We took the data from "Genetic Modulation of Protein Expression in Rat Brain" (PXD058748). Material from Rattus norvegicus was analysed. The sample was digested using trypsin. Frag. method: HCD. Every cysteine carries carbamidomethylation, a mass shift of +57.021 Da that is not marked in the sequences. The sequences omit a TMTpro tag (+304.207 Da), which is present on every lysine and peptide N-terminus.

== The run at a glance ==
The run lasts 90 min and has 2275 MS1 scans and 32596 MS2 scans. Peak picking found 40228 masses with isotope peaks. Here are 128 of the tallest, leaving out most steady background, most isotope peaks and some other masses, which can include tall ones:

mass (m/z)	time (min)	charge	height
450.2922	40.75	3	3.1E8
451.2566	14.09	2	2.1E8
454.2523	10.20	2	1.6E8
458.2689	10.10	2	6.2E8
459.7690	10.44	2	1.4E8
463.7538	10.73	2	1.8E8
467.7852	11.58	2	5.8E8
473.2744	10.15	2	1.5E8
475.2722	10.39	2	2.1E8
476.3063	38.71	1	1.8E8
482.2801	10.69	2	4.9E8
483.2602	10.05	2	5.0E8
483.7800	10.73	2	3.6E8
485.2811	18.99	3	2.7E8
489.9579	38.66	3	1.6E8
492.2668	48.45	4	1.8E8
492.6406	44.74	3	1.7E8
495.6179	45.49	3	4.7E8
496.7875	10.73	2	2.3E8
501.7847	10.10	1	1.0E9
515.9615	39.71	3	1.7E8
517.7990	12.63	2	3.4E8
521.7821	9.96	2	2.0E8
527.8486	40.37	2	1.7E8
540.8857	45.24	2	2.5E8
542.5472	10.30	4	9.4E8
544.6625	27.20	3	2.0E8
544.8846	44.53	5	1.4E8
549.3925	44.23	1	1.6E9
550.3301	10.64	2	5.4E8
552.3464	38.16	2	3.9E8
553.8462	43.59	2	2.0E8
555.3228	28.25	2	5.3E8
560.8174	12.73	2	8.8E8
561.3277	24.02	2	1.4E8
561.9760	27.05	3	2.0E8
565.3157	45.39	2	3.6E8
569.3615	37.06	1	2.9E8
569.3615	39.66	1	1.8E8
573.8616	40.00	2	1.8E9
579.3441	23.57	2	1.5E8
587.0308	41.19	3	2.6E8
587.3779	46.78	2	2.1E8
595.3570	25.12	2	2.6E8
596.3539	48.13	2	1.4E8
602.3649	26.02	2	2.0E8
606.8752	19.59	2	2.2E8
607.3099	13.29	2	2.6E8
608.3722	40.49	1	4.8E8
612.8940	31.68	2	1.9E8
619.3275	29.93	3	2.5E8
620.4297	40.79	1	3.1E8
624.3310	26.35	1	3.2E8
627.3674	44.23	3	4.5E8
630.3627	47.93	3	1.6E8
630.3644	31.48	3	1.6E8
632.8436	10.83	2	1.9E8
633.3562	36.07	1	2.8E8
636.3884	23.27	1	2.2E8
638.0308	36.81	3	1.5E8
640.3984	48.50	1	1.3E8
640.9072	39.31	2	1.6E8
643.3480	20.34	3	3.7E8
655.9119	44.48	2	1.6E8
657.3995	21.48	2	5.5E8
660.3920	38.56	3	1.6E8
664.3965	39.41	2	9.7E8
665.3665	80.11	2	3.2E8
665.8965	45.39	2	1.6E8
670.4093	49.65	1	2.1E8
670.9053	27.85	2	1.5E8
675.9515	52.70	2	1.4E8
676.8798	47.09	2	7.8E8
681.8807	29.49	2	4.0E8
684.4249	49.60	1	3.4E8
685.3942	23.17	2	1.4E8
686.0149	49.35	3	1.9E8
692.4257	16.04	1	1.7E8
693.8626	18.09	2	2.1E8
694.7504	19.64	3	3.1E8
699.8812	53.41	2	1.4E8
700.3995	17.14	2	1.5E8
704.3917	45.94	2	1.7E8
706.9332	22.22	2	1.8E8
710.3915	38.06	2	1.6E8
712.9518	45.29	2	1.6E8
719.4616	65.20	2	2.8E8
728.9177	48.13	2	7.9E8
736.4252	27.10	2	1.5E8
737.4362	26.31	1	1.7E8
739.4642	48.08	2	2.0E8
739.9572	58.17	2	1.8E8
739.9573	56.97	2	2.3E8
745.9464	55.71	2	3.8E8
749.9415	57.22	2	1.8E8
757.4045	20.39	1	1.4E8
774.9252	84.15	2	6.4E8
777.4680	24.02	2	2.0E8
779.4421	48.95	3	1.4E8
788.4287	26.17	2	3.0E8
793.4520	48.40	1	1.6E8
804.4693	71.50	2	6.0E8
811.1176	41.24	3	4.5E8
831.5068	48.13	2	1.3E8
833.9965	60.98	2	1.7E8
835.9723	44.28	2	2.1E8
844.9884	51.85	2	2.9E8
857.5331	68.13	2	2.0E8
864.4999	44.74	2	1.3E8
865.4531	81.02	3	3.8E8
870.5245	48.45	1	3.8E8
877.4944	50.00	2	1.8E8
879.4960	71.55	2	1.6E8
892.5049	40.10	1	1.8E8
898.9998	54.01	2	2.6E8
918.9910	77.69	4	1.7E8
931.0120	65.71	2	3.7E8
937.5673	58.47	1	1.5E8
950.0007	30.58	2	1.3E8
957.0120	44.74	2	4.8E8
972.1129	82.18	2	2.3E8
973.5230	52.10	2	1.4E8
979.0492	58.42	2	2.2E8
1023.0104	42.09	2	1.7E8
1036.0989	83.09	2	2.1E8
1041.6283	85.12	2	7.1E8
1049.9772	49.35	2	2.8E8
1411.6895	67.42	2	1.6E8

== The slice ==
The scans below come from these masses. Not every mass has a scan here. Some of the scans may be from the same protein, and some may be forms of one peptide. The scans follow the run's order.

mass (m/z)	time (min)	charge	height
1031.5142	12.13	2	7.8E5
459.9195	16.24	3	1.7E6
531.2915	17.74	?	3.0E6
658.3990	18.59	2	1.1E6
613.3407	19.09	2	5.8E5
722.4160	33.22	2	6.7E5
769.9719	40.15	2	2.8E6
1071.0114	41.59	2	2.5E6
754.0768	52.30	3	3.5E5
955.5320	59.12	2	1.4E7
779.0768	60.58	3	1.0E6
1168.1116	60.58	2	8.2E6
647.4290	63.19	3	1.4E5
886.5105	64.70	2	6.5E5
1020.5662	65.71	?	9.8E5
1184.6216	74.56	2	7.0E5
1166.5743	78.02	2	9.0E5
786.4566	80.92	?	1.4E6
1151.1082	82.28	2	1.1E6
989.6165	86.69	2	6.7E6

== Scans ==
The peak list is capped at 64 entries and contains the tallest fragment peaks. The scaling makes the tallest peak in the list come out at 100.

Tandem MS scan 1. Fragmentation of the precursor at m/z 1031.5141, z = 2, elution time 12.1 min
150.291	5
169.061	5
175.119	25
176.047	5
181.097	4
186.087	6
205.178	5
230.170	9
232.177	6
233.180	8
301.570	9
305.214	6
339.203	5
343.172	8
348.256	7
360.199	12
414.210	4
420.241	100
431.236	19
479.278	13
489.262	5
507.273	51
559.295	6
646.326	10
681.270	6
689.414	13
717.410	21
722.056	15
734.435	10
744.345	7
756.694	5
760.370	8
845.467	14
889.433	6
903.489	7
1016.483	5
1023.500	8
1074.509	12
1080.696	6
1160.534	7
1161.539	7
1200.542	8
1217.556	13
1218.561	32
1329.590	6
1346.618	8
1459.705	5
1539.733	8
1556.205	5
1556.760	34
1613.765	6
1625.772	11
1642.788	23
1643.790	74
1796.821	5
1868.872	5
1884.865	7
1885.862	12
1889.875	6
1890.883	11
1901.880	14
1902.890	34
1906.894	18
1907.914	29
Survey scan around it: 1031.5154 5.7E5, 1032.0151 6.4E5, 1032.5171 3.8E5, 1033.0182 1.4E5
Assigned peaks: 175.119 is y(1)+ | 360.199 is y(3)+ | 431.236 is y(4)+ | 559.295 is y(5)+ | 646.326 is y(6)+ | 760.370 is y(7)+ | 1016.483 is y(9)+ | 1160.534 is y(11)+ | 1217.556 is y(12)+ | 1642.788 is y(16)+ | 420.241 is b(1)+ | 507.273 is b(2)+ | 717.410 is b(4)+ | 845.467 is b(5)+ | 343.172 is y(3)-NH3+ | 414.210 is y(4)-NH3+ | 1200.542 is y(12)-NH3+ | 1625.772 is y(16)-NH3+ | 489.262 is b(2)-H2O+ | 479.278 is a(2)+ | 689.414 is a(4)+ | 186.087 is internal-QG | 339.203 is internal-PLQ | 305.214 is whole tag | 1161.539 is y(11)+ isotope
Peptide call: DSPLQGSGQQNSQAGQR (very strong)

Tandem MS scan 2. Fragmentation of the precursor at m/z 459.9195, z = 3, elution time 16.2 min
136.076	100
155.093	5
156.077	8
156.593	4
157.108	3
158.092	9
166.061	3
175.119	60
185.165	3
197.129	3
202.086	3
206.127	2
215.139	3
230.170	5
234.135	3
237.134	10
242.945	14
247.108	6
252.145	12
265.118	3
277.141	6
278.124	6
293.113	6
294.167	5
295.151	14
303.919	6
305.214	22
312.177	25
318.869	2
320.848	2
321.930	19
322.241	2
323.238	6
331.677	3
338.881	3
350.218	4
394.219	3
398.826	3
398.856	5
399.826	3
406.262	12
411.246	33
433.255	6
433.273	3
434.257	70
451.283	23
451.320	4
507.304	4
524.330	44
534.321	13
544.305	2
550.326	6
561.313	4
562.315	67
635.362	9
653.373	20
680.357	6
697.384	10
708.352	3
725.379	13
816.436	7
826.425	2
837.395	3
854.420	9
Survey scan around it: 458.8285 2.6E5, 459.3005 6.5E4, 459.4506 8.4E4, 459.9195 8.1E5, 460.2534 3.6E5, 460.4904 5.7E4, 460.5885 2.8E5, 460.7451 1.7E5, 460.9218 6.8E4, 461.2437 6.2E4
Assigned peaks: 175.119 is y(1)+ | 312.177 is y(2)+ | 156.593 is y(2)++ | 411.246 is y(3)+ | 206.127 is y(3)++ | 524.330 is y(4)+ | 653.373 is y(5)+ | 816.436 is y(6)+ | 434.257 is b(1)+ | 562.315 is b(2)+ | 725.379 is b(3)+ | 854.420 is b(4)+ | 157.108 is y(1)-H2O+ | 158.092 is y(1)-NH3+ | 294.167 is y(2)-H2O+ | 295.151 is y(2)-NH3+ | 394.219 is y(3)-NH3+ | 507.304 is y(4)-NH3+ | 635.362 is y(5)-H2O+ | 544.305 is b(2)-H2O+ | 708.352 is b(3)-NH3+ | 837.395 is b(4)-NH3+ | 406.262 is a(1)+ | 534.321 is a(2)+ | 697.384 is a(3)+ | 826.425 is a(4)+ | 237.134 is internal-VH | 265.118 is internal-YE-CO | 293.113 is internal-YE | 350.218 is internal-LVH | 136.076 is Y immonium | 305.214 is whole tag
Peptide call: EQYELVHR (very strong)

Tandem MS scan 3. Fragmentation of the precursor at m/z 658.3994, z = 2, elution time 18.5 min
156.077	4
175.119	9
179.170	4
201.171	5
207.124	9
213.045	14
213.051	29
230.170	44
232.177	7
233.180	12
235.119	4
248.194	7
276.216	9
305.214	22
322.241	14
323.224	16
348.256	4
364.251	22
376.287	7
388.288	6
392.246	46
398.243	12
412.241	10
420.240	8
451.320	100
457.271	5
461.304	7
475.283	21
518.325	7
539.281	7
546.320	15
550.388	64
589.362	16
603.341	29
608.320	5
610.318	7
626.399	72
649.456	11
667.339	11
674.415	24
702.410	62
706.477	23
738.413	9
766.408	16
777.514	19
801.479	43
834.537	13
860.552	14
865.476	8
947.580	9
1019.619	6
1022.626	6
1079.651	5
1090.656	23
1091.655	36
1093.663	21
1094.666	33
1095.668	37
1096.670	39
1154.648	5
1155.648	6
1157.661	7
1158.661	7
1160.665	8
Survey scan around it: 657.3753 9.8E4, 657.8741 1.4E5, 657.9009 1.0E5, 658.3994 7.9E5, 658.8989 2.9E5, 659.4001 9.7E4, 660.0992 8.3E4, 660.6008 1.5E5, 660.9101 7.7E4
Assigned peaks: 451.320 is y(1)+ | 550.388 is y(2)+ | 649.456 is y(3)+ | 706.477 is y(4)+ | 777.514 is y(5)+ | 392.246 is b(1)+ | 539.281 is b(2)+ | 610.318 is b(3)+ | 667.339 is b(4)+ | 766.408 is b(5)+ | 865.476 is b(6)+ | 860.552 is y(6)-CH4SO+ | 475.283 is b(2)-CH4SO+ | 546.320 is b(3)-CH4SO+ | 603.341 is b(4)-CH4SO+ | 702.410 is b(5)-CH4SO+ | 801.479 is b(6)-CH4SO+ | 364.251 is a(1)+ | 738.413 is a(5)+ | 626.399 is parent-CH4SO++ | 305.214 is whole tag
Peptide call: SM(ox)AGVVK (very strong)

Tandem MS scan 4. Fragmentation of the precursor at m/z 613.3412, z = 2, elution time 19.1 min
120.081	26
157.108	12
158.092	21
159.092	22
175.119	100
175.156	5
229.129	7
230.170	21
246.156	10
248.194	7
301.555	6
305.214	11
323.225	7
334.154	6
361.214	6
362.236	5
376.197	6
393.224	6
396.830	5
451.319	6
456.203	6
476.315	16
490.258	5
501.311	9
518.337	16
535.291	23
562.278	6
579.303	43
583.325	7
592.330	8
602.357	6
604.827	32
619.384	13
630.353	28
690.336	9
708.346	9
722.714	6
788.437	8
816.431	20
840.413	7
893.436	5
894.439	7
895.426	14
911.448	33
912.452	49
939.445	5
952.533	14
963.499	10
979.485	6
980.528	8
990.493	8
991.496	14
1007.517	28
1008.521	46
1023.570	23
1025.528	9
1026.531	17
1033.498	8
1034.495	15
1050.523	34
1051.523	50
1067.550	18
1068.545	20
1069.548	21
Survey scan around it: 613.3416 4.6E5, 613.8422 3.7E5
Assigned peaks: 175.119 is y(1)+ | 246.156 is y(2)+ | 393.224 is y(3)+ | 579.303 is y(4)+ | 708.346 is y(5)+ | 362.236 is b(1)+ | 518.337 is b(2)+ | 980.528 is b(5)+ | 157.108 is y(1)-H2O+ | 158.092 is y(1)-NH3+ | 229.129 is y(2)-NH3+ | 376.197 is y(3)-NH3+ | 562.278 is y(4)-NH3+ | 690.336 is y(5)-H2O+ | 501.311 is b(2)-NH3+ | 630.353 is b(3)-NH3+ | 816.431 is b(4)-NH3+ | 963.499 is b(5)-NH3+ | 619.384 is a(3)+ | 952.533 is a(5)+ | 604.827 is parent-NH3++ | 120.081 is F immonium | 159.092 is W immonium | 305.214 is whole tag
Peptide call: GREWFAR (very strong)

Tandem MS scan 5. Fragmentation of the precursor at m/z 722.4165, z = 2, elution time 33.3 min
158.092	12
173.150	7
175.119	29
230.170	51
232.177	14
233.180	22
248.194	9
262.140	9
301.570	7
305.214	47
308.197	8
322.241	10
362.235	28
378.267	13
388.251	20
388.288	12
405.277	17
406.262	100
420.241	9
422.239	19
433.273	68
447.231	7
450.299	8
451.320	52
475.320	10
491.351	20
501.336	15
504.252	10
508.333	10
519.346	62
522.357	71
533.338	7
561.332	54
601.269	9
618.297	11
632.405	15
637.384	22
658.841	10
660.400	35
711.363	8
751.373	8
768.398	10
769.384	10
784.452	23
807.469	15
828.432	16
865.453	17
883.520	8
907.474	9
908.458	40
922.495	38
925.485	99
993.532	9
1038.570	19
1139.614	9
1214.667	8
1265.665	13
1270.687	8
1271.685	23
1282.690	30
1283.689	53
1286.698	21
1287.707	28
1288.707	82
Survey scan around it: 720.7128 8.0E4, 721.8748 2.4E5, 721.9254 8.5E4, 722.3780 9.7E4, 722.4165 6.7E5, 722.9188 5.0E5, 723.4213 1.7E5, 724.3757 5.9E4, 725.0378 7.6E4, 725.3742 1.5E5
Assigned peaks: 175.119 is y(1)+ | 447.231 is y(4)+ | 504.252 is y(5)+ | 618.297 is y(6)+ | 828.432 is y(8)+ | 925.485 is y(9)+ | 1038.570 is y(10)+ | 406.262 is b(1)+ | 519.346 is b(2)+ | 158.092 is y(1)-NH3+ | 601.269 is y(6)-NH3+ | 907.474 is y(9)-H2O+ | 908.458 is y(9)-NH3+ | 501.336 is b(2)-H2O+ | 378.267 is a(1)+ | 491.351 is a(2)+ | 308.197 is internal-LPP | 422.239 is internal-PPLN | 305.214 is whole tag
Peptide call: TLPPLNGGQSR (very strong)

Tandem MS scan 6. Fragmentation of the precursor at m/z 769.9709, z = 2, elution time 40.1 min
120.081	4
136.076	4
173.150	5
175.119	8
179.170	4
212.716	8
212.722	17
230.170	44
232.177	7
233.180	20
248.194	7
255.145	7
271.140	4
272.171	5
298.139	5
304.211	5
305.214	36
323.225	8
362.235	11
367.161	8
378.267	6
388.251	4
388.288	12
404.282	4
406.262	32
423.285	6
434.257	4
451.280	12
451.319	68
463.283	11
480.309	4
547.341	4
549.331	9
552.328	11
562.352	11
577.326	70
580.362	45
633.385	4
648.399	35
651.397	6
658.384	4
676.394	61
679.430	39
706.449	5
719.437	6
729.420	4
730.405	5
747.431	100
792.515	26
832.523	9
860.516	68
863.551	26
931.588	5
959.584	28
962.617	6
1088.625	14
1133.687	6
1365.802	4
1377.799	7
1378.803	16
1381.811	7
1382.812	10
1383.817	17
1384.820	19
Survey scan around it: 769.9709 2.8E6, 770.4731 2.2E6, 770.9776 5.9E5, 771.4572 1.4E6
Assigned peaks: 451.319 is y(1)+ | 580.362 is y(2)+ | 679.430 is y(3)+ | 792.515 is y(4)+ | 863.551 is y(5)+ | 962.617 is y(6)+ | 1133.687 is y(8)+ | 406.262 is b(1)+ | 463.283 is b(2)+ | 577.326 is b(3)+ | 676.394 is b(4)+ | 747.431 is b(5)+ | 860.516 is b(6)+ | 959.584 is b(7)+ | 1088.625 is b(8)+ | 562.352 is y(2)-H2O+ | 388.251 is y(4)-NH3++ | 658.384 is b(4)-H2O+ | 729.420 is b(5)-H2O+ | 730.405 is b(5)-NH3+ | 378.267 is a(1)+ | 549.331 is a(3)+ | 648.399 is a(4)+ | 719.437 is a(5)+ | 832.523 is a(6)+ | 931.588 is a(7)+ | 271.140 is internal-GNV | 305.214 is whole tag
Peptide call: TGNVALVEK (very strong)

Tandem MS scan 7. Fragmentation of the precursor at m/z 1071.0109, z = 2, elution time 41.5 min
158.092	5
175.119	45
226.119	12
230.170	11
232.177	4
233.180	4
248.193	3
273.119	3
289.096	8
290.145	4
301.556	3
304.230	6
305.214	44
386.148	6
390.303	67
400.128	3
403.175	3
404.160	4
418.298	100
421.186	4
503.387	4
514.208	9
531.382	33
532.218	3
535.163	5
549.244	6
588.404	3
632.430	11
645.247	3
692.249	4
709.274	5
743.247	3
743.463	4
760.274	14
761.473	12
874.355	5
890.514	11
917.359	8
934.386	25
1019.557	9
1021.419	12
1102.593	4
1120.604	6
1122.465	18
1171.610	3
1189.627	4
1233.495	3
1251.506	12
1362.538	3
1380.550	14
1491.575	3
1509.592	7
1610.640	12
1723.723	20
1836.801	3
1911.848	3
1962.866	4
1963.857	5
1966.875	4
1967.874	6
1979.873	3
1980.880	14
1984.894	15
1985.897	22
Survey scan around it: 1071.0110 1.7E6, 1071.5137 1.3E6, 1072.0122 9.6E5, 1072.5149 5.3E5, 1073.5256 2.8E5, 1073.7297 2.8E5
Assigned peaks: 175.119 is y(1)+ | 290.145 is y(2)+ | 421.186 is y(3)+ | 549.244 is y(4)+ | 709.274 is y(5)+ | 934.386 is y(7)+ | 1021.419 is y(8)+ | 1122.465 is y(9)+ | 1251.506 is y(10)+ | 1380.550 is y(11)+ | 1509.592 is y(12)+ | 1610.640 is y(13)+ | 1723.723 is y(14)+ | 418.298 is b(1)+ | 531.382 is b(2)+ | 632.430 is b(3)+ | 761.473 is b(4)+ | 890.514 is b(5)+ | 1019.557 is b(6)+ | 1120.604 is b(7)+ | 158.092 is y(1)-NH3+ | 273.119 is y(2)-NH3+ | 403.175 is y(3)-H2O+ | 404.160 is y(3)-NH3+ | 532.218 is y(4)-NH3+ | 692.249 is y(5)-NH3+ | 917.359 is y(7)-NH3+ | 1233.495 is y(10)-H2O+ | 1362.538 is y(11)-H2O+ | 1491.575 is y(12)-H2O+ | 743.463 is b(4)-H2O+ | 1102.593 is b(7)-H2O+ | 1189.627 is b(8)-H2O+ | 390.303 is a(1)+ | 503.387 is a(2)+ | 226.119 is internal-PQ | 289.096 is internal-QC | 386.148 is internal-PQC | 514.208 is internal-PQCQ | 535.163 is internal-CQMD | 645.247 is internal-PQCQM | 760.274 is internal-PQCQMD | 305.214 is whole tag
Peptide call: ILTEEETSPQCQMDR (very strong)

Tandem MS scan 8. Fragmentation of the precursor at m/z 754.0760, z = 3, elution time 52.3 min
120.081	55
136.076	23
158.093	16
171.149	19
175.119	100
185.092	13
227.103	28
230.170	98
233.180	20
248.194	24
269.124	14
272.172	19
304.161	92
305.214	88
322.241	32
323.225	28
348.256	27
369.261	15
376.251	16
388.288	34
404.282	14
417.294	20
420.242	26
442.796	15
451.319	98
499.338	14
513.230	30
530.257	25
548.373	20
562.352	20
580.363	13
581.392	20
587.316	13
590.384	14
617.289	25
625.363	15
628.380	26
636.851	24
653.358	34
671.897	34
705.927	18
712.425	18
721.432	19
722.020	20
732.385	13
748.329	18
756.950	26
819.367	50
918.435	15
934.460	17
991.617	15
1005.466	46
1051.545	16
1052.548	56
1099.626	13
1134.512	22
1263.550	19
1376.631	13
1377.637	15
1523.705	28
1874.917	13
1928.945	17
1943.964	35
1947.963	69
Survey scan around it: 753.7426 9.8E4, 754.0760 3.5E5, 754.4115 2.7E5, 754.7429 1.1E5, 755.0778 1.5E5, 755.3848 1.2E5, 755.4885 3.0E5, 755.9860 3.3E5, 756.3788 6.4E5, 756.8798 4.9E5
Assigned peaks: 175.119 is y(1)+ | 304.161 is y(2)+ | 530.257 is y(4)+ | 617.289 is y(5)+ | 748.329 is y(6)+ | 819.367 is y(7)+ | 918.435 is y(8)+ | 1005.466 is y(9)+ | 1134.512 is y(10)+ | 1263.550 is y(11)+ | 1376.631 is y(12)+ | 1523.705 is y(13)+ | 369.261 is b(1)++ | 442.796 is b(2)++ | 499.338 is b(3)++ | 628.380 is b(5)++ | 671.897 is b(6)++ | 721.432 is b(7)++ | 756.950 is b(8)++ | 158.093 is y(1)-NH3+ | 513.230 is y(4)-NH3+ | 712.425 is b(7)-H2O++ | 120.081 is F immonium | 305.214 is whole tag | 1377.637 is y(12)+ isotope
Peptide call: KFLEESVAMSPEER (very strong)

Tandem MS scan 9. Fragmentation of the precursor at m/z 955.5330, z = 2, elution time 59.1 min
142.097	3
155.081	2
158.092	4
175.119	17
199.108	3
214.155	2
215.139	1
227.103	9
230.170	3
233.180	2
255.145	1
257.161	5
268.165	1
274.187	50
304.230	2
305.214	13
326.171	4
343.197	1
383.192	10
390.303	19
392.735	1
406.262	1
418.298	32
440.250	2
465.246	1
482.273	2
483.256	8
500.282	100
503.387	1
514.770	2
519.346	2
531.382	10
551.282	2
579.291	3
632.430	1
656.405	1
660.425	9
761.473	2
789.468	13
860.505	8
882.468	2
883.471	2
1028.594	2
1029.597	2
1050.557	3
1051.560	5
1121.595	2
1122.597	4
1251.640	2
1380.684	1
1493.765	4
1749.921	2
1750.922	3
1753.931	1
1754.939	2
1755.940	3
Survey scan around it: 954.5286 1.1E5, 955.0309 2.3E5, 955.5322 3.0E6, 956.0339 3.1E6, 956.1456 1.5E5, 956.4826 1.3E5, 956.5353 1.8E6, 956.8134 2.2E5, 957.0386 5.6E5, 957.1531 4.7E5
Assigned peaks: 175.119 is y(1)+ | 274.187 is y(2)+ | 500.282 is y(4)+ | 882.468 is y(8)+ | 1050.557 is y(10)+ | 1121.595 is y(11)+ | 418.298 is b(1)+ | 531.382 is b(2)+ | 660.425 is b(3)+ | 789.468 is b(4)+ | 860.505 is b(5)+ | 1028.594 is b(7)+ | 158.092 is y(1)-NH3+ | 257.161 is y(2)-NH3+ | 482.273 is y(4)-H2O+ | 483.256 is y(4)-NH3+ | 390.303 is a(1)+ | 503.387 is a(2)+ | 632.430 is a(3)+ | 761.473 is a(4)+ | 155.081 is internal-PG | 199.108 is internal-PE-CO | 227.103 is internal-PE | 268.165 is internal-PGI | 326.171 is internal-IDP | 383.192 is internal-PGID | 551.282 is internal-PAPGID | 305.214 is whole tag | 1029.597 is b(7)+ isotope
Peptide call: IIEEAPAPGIDPEVR (very strong)

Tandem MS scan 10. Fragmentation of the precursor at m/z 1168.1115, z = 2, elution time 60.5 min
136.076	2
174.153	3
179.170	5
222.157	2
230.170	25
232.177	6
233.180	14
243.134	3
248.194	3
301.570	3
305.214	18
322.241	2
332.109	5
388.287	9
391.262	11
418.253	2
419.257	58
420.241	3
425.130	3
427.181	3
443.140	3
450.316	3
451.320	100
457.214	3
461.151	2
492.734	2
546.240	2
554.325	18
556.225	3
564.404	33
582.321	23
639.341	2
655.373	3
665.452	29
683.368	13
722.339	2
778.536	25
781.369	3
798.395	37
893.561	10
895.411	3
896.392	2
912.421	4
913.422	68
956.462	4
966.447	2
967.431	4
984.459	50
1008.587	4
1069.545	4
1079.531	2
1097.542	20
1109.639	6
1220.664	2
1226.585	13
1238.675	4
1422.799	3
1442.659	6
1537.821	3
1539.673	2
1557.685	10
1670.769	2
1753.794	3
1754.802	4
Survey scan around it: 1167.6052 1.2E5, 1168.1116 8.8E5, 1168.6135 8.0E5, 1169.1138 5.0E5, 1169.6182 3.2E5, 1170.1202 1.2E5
Assigned peaks: 451.320 is y(1)+ | 564.404 is y(2)+ | 665.452 is y(3)+ | 778.536 is y(4)+ | 893.561 is y(5)+ | 1008.587 is y(6)+ | 1109.639 is y(7)+ | 1238.675 is y(8)+ | 1422.799 is y(10)+ | 1537.821 is y(11)+ | 419.257 is b(1)+ | 582.321 is b(2)+ | 683.368 is b(3)+ | 798.395 is b(4)+ | 913.422 is b(5)+ | 984.459 is b(6)+ | 1097.542 is b(7)+ | 1226.585 is b(8)+ | 1442.659 is b(10)+ | 1557.685 is b(11)+ | 1670.769 is b(12)+ | 1220.664 is y(8)-H2O+ | 781.369 is b(4)-NH3+ | 895.411 is b(5)-H2O+ | 896.392 is b(5)-NH3+ | 966.447 is b(6)-H2O+ | 967.431 is b(6)-NH3+ | 1079.531 is b(7)-H2O+ | 1539.673 is b(11)-H2O+ | 1753.794 is b(13)-H2O+ | 1754.802 is b(13)-NH3+ | 391.262 is a(1)+ | 554.325 is a(2)+ | 655.373 is a(3)+ | 956.462 is a(6)+ | 1069.545 is a(7)+ | 243.134 is internal-IE | 332.109 is internal-TDD | 461.151 is internal-ETDD | 136.076 is Y immonium | 305.214 is whole tag
Peptide call: NYTDDAIETDDLTIK (very strong)

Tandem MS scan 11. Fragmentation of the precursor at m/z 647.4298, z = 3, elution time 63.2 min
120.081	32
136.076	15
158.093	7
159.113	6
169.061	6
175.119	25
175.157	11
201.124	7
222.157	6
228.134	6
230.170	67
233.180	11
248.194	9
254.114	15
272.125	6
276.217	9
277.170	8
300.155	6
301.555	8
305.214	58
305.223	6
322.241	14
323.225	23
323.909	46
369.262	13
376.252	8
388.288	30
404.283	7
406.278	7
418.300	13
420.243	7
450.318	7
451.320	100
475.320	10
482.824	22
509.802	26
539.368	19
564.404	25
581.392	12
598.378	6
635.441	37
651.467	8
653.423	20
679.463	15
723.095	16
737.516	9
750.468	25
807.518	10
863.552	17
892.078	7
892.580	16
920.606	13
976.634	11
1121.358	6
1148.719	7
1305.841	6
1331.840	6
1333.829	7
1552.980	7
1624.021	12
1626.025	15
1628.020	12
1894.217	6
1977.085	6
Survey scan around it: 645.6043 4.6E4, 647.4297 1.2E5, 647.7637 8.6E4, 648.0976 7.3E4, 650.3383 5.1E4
Assigned peaks: 451.320 is y(1)+ | 564.404 is y(2)+ | 635.441 is y(3)+ | 750.468 is y(4)+ | 863.552 is y(5)+ | 976.634 is y(6)+ | 737.516 is b(1)+ | 369.262 is b(1)++ | 482.824 is b(3)++ | 539.368 is b(4)++ | 1305.841 is b(6)+ | 653.423 is b(6)++ | 300.155 is internal-IDA | 305.214 is whole tag
Peptide call: KVQLIDALK (very strong)

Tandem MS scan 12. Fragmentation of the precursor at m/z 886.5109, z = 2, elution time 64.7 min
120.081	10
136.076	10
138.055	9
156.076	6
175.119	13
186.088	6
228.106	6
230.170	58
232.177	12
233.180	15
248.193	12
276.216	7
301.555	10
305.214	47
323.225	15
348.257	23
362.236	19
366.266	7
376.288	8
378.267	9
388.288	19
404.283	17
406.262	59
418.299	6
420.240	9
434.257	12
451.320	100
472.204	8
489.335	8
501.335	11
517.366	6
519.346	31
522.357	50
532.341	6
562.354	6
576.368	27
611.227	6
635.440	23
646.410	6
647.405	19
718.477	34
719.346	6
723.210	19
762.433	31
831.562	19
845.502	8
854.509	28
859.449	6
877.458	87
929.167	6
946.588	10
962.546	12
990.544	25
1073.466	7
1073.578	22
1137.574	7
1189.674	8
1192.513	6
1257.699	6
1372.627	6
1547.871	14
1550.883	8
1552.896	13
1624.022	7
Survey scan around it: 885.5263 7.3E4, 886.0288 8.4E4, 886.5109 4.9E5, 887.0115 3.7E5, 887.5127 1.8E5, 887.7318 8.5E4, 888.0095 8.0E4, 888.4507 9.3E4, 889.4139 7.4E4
Assigned peaks: 451.320 is y(1)+ | 522.357 is y(2)+ | 635.440 is y(3)+ | 406.262 is b(1)+ | 519.346 is b(2)+ | 576.368 is b(3)+ | 647.405 is b(4)+ | 762.433 is b(5)+ | 877.458 is b(6)+ | 990.544 is b(7)+ | 1137.574 is b(8)+ | 718.477 is y(4)-CH4SO+ | 831.562 is y(5)-CH4SO+ | 946.588 is y(6)-CH4SO+ | 1189.674 is y(9)-CH4SO+ | 501.335 is b(2)-H2O+ | 859.449 is b(6)-H2O+ | 1073.578 is b(8)-CH4SO+ | 1257.699 is b(10)-CH4SO+ | 378.267 is a(1)+ | 962.546 is a(7)+ | 854.509 is parent-CH4SO++ | 305.214 is whole tag
Peptide call: TLGADDIM(ox)LAK (very strong)

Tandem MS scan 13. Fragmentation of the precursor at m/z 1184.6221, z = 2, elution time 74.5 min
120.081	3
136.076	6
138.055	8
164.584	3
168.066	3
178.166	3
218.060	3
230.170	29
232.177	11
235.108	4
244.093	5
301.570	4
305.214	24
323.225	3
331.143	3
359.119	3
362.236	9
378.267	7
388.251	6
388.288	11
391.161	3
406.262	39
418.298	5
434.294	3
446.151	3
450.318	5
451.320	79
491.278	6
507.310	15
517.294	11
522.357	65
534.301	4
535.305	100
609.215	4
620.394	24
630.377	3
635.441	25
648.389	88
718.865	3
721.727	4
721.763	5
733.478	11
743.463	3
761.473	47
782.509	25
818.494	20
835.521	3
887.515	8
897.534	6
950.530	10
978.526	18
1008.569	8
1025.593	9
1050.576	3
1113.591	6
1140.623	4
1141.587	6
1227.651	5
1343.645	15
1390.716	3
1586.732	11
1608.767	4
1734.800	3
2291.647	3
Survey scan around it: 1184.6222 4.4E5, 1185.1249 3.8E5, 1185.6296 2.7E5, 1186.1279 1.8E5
Assigned peaks: 451.320 is y(1)+ | 522.357 is y(2)+ | 635.441 is y(3)+ | 782.509 is y(4)+ | 897.534 is y(5)+ | 1025.593 is y(6)+ | 1140.623 is y(7)+ | 1227.651 is y(8)+ | 1390.716 is y(9)+ | 406.262 is b(1)+ | 535.305 is b(2)+ | 648.389 is b(3)+ | 761.473 is b(4)+ | 818.494 is b(5)+ | 978.526 is b(6)+ | 1141.587 is b(7)+ | 1343.645 is b(9)+ | 1586.732 is b(11)+ | 434.294 is y(1)-NH3+ | 1008.569 is y(6)-NH3+ | 517.294 is b(2)-H2O+ | 630.377 is b(3)-H2O+ | 743.463 is b(4)-H2O+ | 378.267 is a(1)+ | 507.310 is a(2)+ | 620.394 is a(3)+ | 733.478 is a(4)+ | 950.530 is a(6)+ | 1113.591 is a(7)+ | 218.060 is internal-GC | 244.093 is internal-DQ | 331.143 is internal-LGC | 359.119 is internal-DQD | 391.161 is internal-QDF | 446.151 is internal-SDQD | 120.081 is F immonium | 136.076 is Y immonium | 305.214 is whole tag
Peptide call: TELLGCYSDQDFLAK (very strong)

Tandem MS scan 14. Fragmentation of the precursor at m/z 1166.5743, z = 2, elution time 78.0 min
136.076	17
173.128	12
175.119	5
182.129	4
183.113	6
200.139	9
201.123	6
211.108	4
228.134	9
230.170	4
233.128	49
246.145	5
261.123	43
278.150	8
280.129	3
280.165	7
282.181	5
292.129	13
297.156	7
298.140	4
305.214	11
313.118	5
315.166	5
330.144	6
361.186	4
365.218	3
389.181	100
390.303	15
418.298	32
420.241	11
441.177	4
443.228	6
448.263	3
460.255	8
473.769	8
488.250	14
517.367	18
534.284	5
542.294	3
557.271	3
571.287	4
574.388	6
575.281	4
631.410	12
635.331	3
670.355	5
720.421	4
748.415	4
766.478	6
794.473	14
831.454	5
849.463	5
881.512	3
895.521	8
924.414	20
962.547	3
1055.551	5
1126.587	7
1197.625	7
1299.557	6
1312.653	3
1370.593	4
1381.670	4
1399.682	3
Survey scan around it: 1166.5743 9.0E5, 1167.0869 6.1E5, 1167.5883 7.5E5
Assigned peaks: 175.119 is y(1)+ | 924.414 is y(7)+ | 1299.557 is y(10)+ | 1370.593 is y(11)+ | 420.241 is b(1)+ | 534.284 is b(2)+ | 635.331 is b(3)+ | 748.415 is b(4)+ | 849.463 is b(5)+ | 962.547 is b(6)+ | 831.454 is b(5)-H2O+ | 720.421 is a(4)+ | 136.076 is Y immonium | 305.214 is whole tag
Peptide call: DNTLTLAPYDACWNAFR (strong)

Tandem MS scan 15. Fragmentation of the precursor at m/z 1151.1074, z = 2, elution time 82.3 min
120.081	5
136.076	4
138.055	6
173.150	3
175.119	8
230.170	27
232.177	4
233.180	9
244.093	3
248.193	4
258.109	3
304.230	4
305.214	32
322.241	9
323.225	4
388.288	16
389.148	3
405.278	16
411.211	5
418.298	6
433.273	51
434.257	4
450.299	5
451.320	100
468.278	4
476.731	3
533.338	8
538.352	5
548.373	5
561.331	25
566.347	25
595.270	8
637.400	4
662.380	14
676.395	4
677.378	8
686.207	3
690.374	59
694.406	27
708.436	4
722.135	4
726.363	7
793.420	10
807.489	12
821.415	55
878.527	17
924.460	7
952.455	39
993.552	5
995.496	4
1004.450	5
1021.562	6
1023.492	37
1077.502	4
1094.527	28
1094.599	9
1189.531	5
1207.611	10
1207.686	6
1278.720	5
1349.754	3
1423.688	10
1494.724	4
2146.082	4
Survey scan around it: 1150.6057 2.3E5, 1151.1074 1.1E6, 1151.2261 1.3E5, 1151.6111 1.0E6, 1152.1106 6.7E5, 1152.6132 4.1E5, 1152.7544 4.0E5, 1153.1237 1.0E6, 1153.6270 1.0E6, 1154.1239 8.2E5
Assigned peaks: 451.320 is y(1)+ | 566.347 is y(2)+ | 694.406 is y(3)+ | 807.489 is y(4)+ | 878.527 is y(5)+ | 993.552 is y(6)+ | 1094.599 is y(7)+ | 1207.686 is y(8)+ | 1278.720 is y(9)+ | 1349.754 is y(10)+ | 433.273 is b(1)+ | 561.331 is b(2)+ | 690.374 is b(3)+ | 821.415 is b(4)+ | 952.455 is b(5)+ | 1023.492 is b(6)+ | 1094.527 is b(7)+ | 1207.611 is b(8)+ | 1423.688 is b(10)+ | 1494.724 is b(11)+ | 676.395 is y(3)-H2O+ | 677.378 is y(3)-NH3+ | 1077.502 is b(7)-NH3+ | 405.278 is a(1)+ | 533.338 is a(2)+ | 662.380 is a(3)+ | 793.420 is a(4)+ | 924.460 is a(5)+ | 995.496 is a(6)+ | 244.093 is internal-QD | 258.109 is internal-QE | 389.148 is internal-QEM | 305.214 is whole tag
Peptide call: QQEMMAALTDAIQDK (very strong)

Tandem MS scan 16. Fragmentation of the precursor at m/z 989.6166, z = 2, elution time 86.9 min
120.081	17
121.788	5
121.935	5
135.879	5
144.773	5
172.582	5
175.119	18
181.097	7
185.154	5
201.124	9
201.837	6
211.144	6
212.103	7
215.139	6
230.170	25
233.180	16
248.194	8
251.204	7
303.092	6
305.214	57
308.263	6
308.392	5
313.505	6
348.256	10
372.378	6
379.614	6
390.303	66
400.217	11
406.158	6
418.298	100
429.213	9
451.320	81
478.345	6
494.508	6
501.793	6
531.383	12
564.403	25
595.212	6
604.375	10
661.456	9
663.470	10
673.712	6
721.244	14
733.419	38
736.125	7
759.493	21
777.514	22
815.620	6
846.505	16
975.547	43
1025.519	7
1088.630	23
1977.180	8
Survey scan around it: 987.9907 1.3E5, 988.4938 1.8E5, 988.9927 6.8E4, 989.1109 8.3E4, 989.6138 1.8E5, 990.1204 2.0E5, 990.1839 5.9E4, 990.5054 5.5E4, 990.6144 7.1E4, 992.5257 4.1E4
Assigned peaks: 451.320 is y(1)+ | 564.403 is y(2)+ | 663.470 is y(3)+ | 777.514 is y(4)+ | 418.298 is b(1)+ | 604.375 is b(2)+ | 733.419 is b(3)+ | 846.505 is b(4)+ | 975.547 is b(5)+ | 1088.630 is b(6)+ | 390.303 is a(1)+ | 429.213 is internal-WEL | 305.214 is whole tag
Peptide call: IWELELINVLK (very strong)

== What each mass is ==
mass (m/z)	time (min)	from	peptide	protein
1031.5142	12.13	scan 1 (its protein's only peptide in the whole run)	DSPLQGSGQQNSQAGQR	Map4k4 (rests on one peptide)
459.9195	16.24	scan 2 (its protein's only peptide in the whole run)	EQYELVHR	Ptpn12 (rests on one peptide)
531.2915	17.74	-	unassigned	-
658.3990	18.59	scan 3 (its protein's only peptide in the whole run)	SM(ox)AGVVK	Chmp1b (rests on one peptide)
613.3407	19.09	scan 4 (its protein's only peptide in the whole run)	GREWFAR	SBF1/SBF2 domain-containing protein (A6IZL7) (rests on one peptide)
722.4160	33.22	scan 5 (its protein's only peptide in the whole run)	TLPPLNGGQSR	Ak5 (rests on one peptide)
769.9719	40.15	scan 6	TGNVALVEK	Anks1b
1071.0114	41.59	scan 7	ILTEEETSPQCQMDR	Nckipsd
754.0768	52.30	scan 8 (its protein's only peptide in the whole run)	KFLEESVAMSPEER	Uchl3 (rests on one peptide)
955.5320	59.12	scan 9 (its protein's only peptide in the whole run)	IIEEAPAPGIDPEVR	Mccc1 (rests on one peptide)
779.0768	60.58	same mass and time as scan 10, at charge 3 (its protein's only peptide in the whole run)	NYTDDAIETDDLTIK	Psma7 (rests on one peptide)
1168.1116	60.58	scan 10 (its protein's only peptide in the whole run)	NYTDDAIETDDLTIK	Psma7 (rests on one peptide)
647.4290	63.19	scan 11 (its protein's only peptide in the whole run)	KVQLIDALK	Bbs7 (rests on one peptide)
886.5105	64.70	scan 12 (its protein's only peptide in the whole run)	TLGADDIM(ox)LAK	Phka1 (rests on one peptide)
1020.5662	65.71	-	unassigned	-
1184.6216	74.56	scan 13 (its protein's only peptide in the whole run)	TELLGCYSDQDFLAK	Miga2 (rests on one peptide)
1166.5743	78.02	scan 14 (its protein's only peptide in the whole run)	DNTLTLAPYDACWNAFR	Eif2b3 (rests on one peptide)
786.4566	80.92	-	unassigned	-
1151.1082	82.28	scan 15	QQEMMAALTDAIQDK	Gcn1
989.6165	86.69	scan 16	IWELELINVLK	Anks1b

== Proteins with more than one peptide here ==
- Scans 6 and 16: 2 peptides of Ankyrin repeat and sterile alpha motif domain containing 1B (Anks1b, A0A8I5Y9Y6). These scans cover residues 13-21 and 915-925 of its 1255 residues.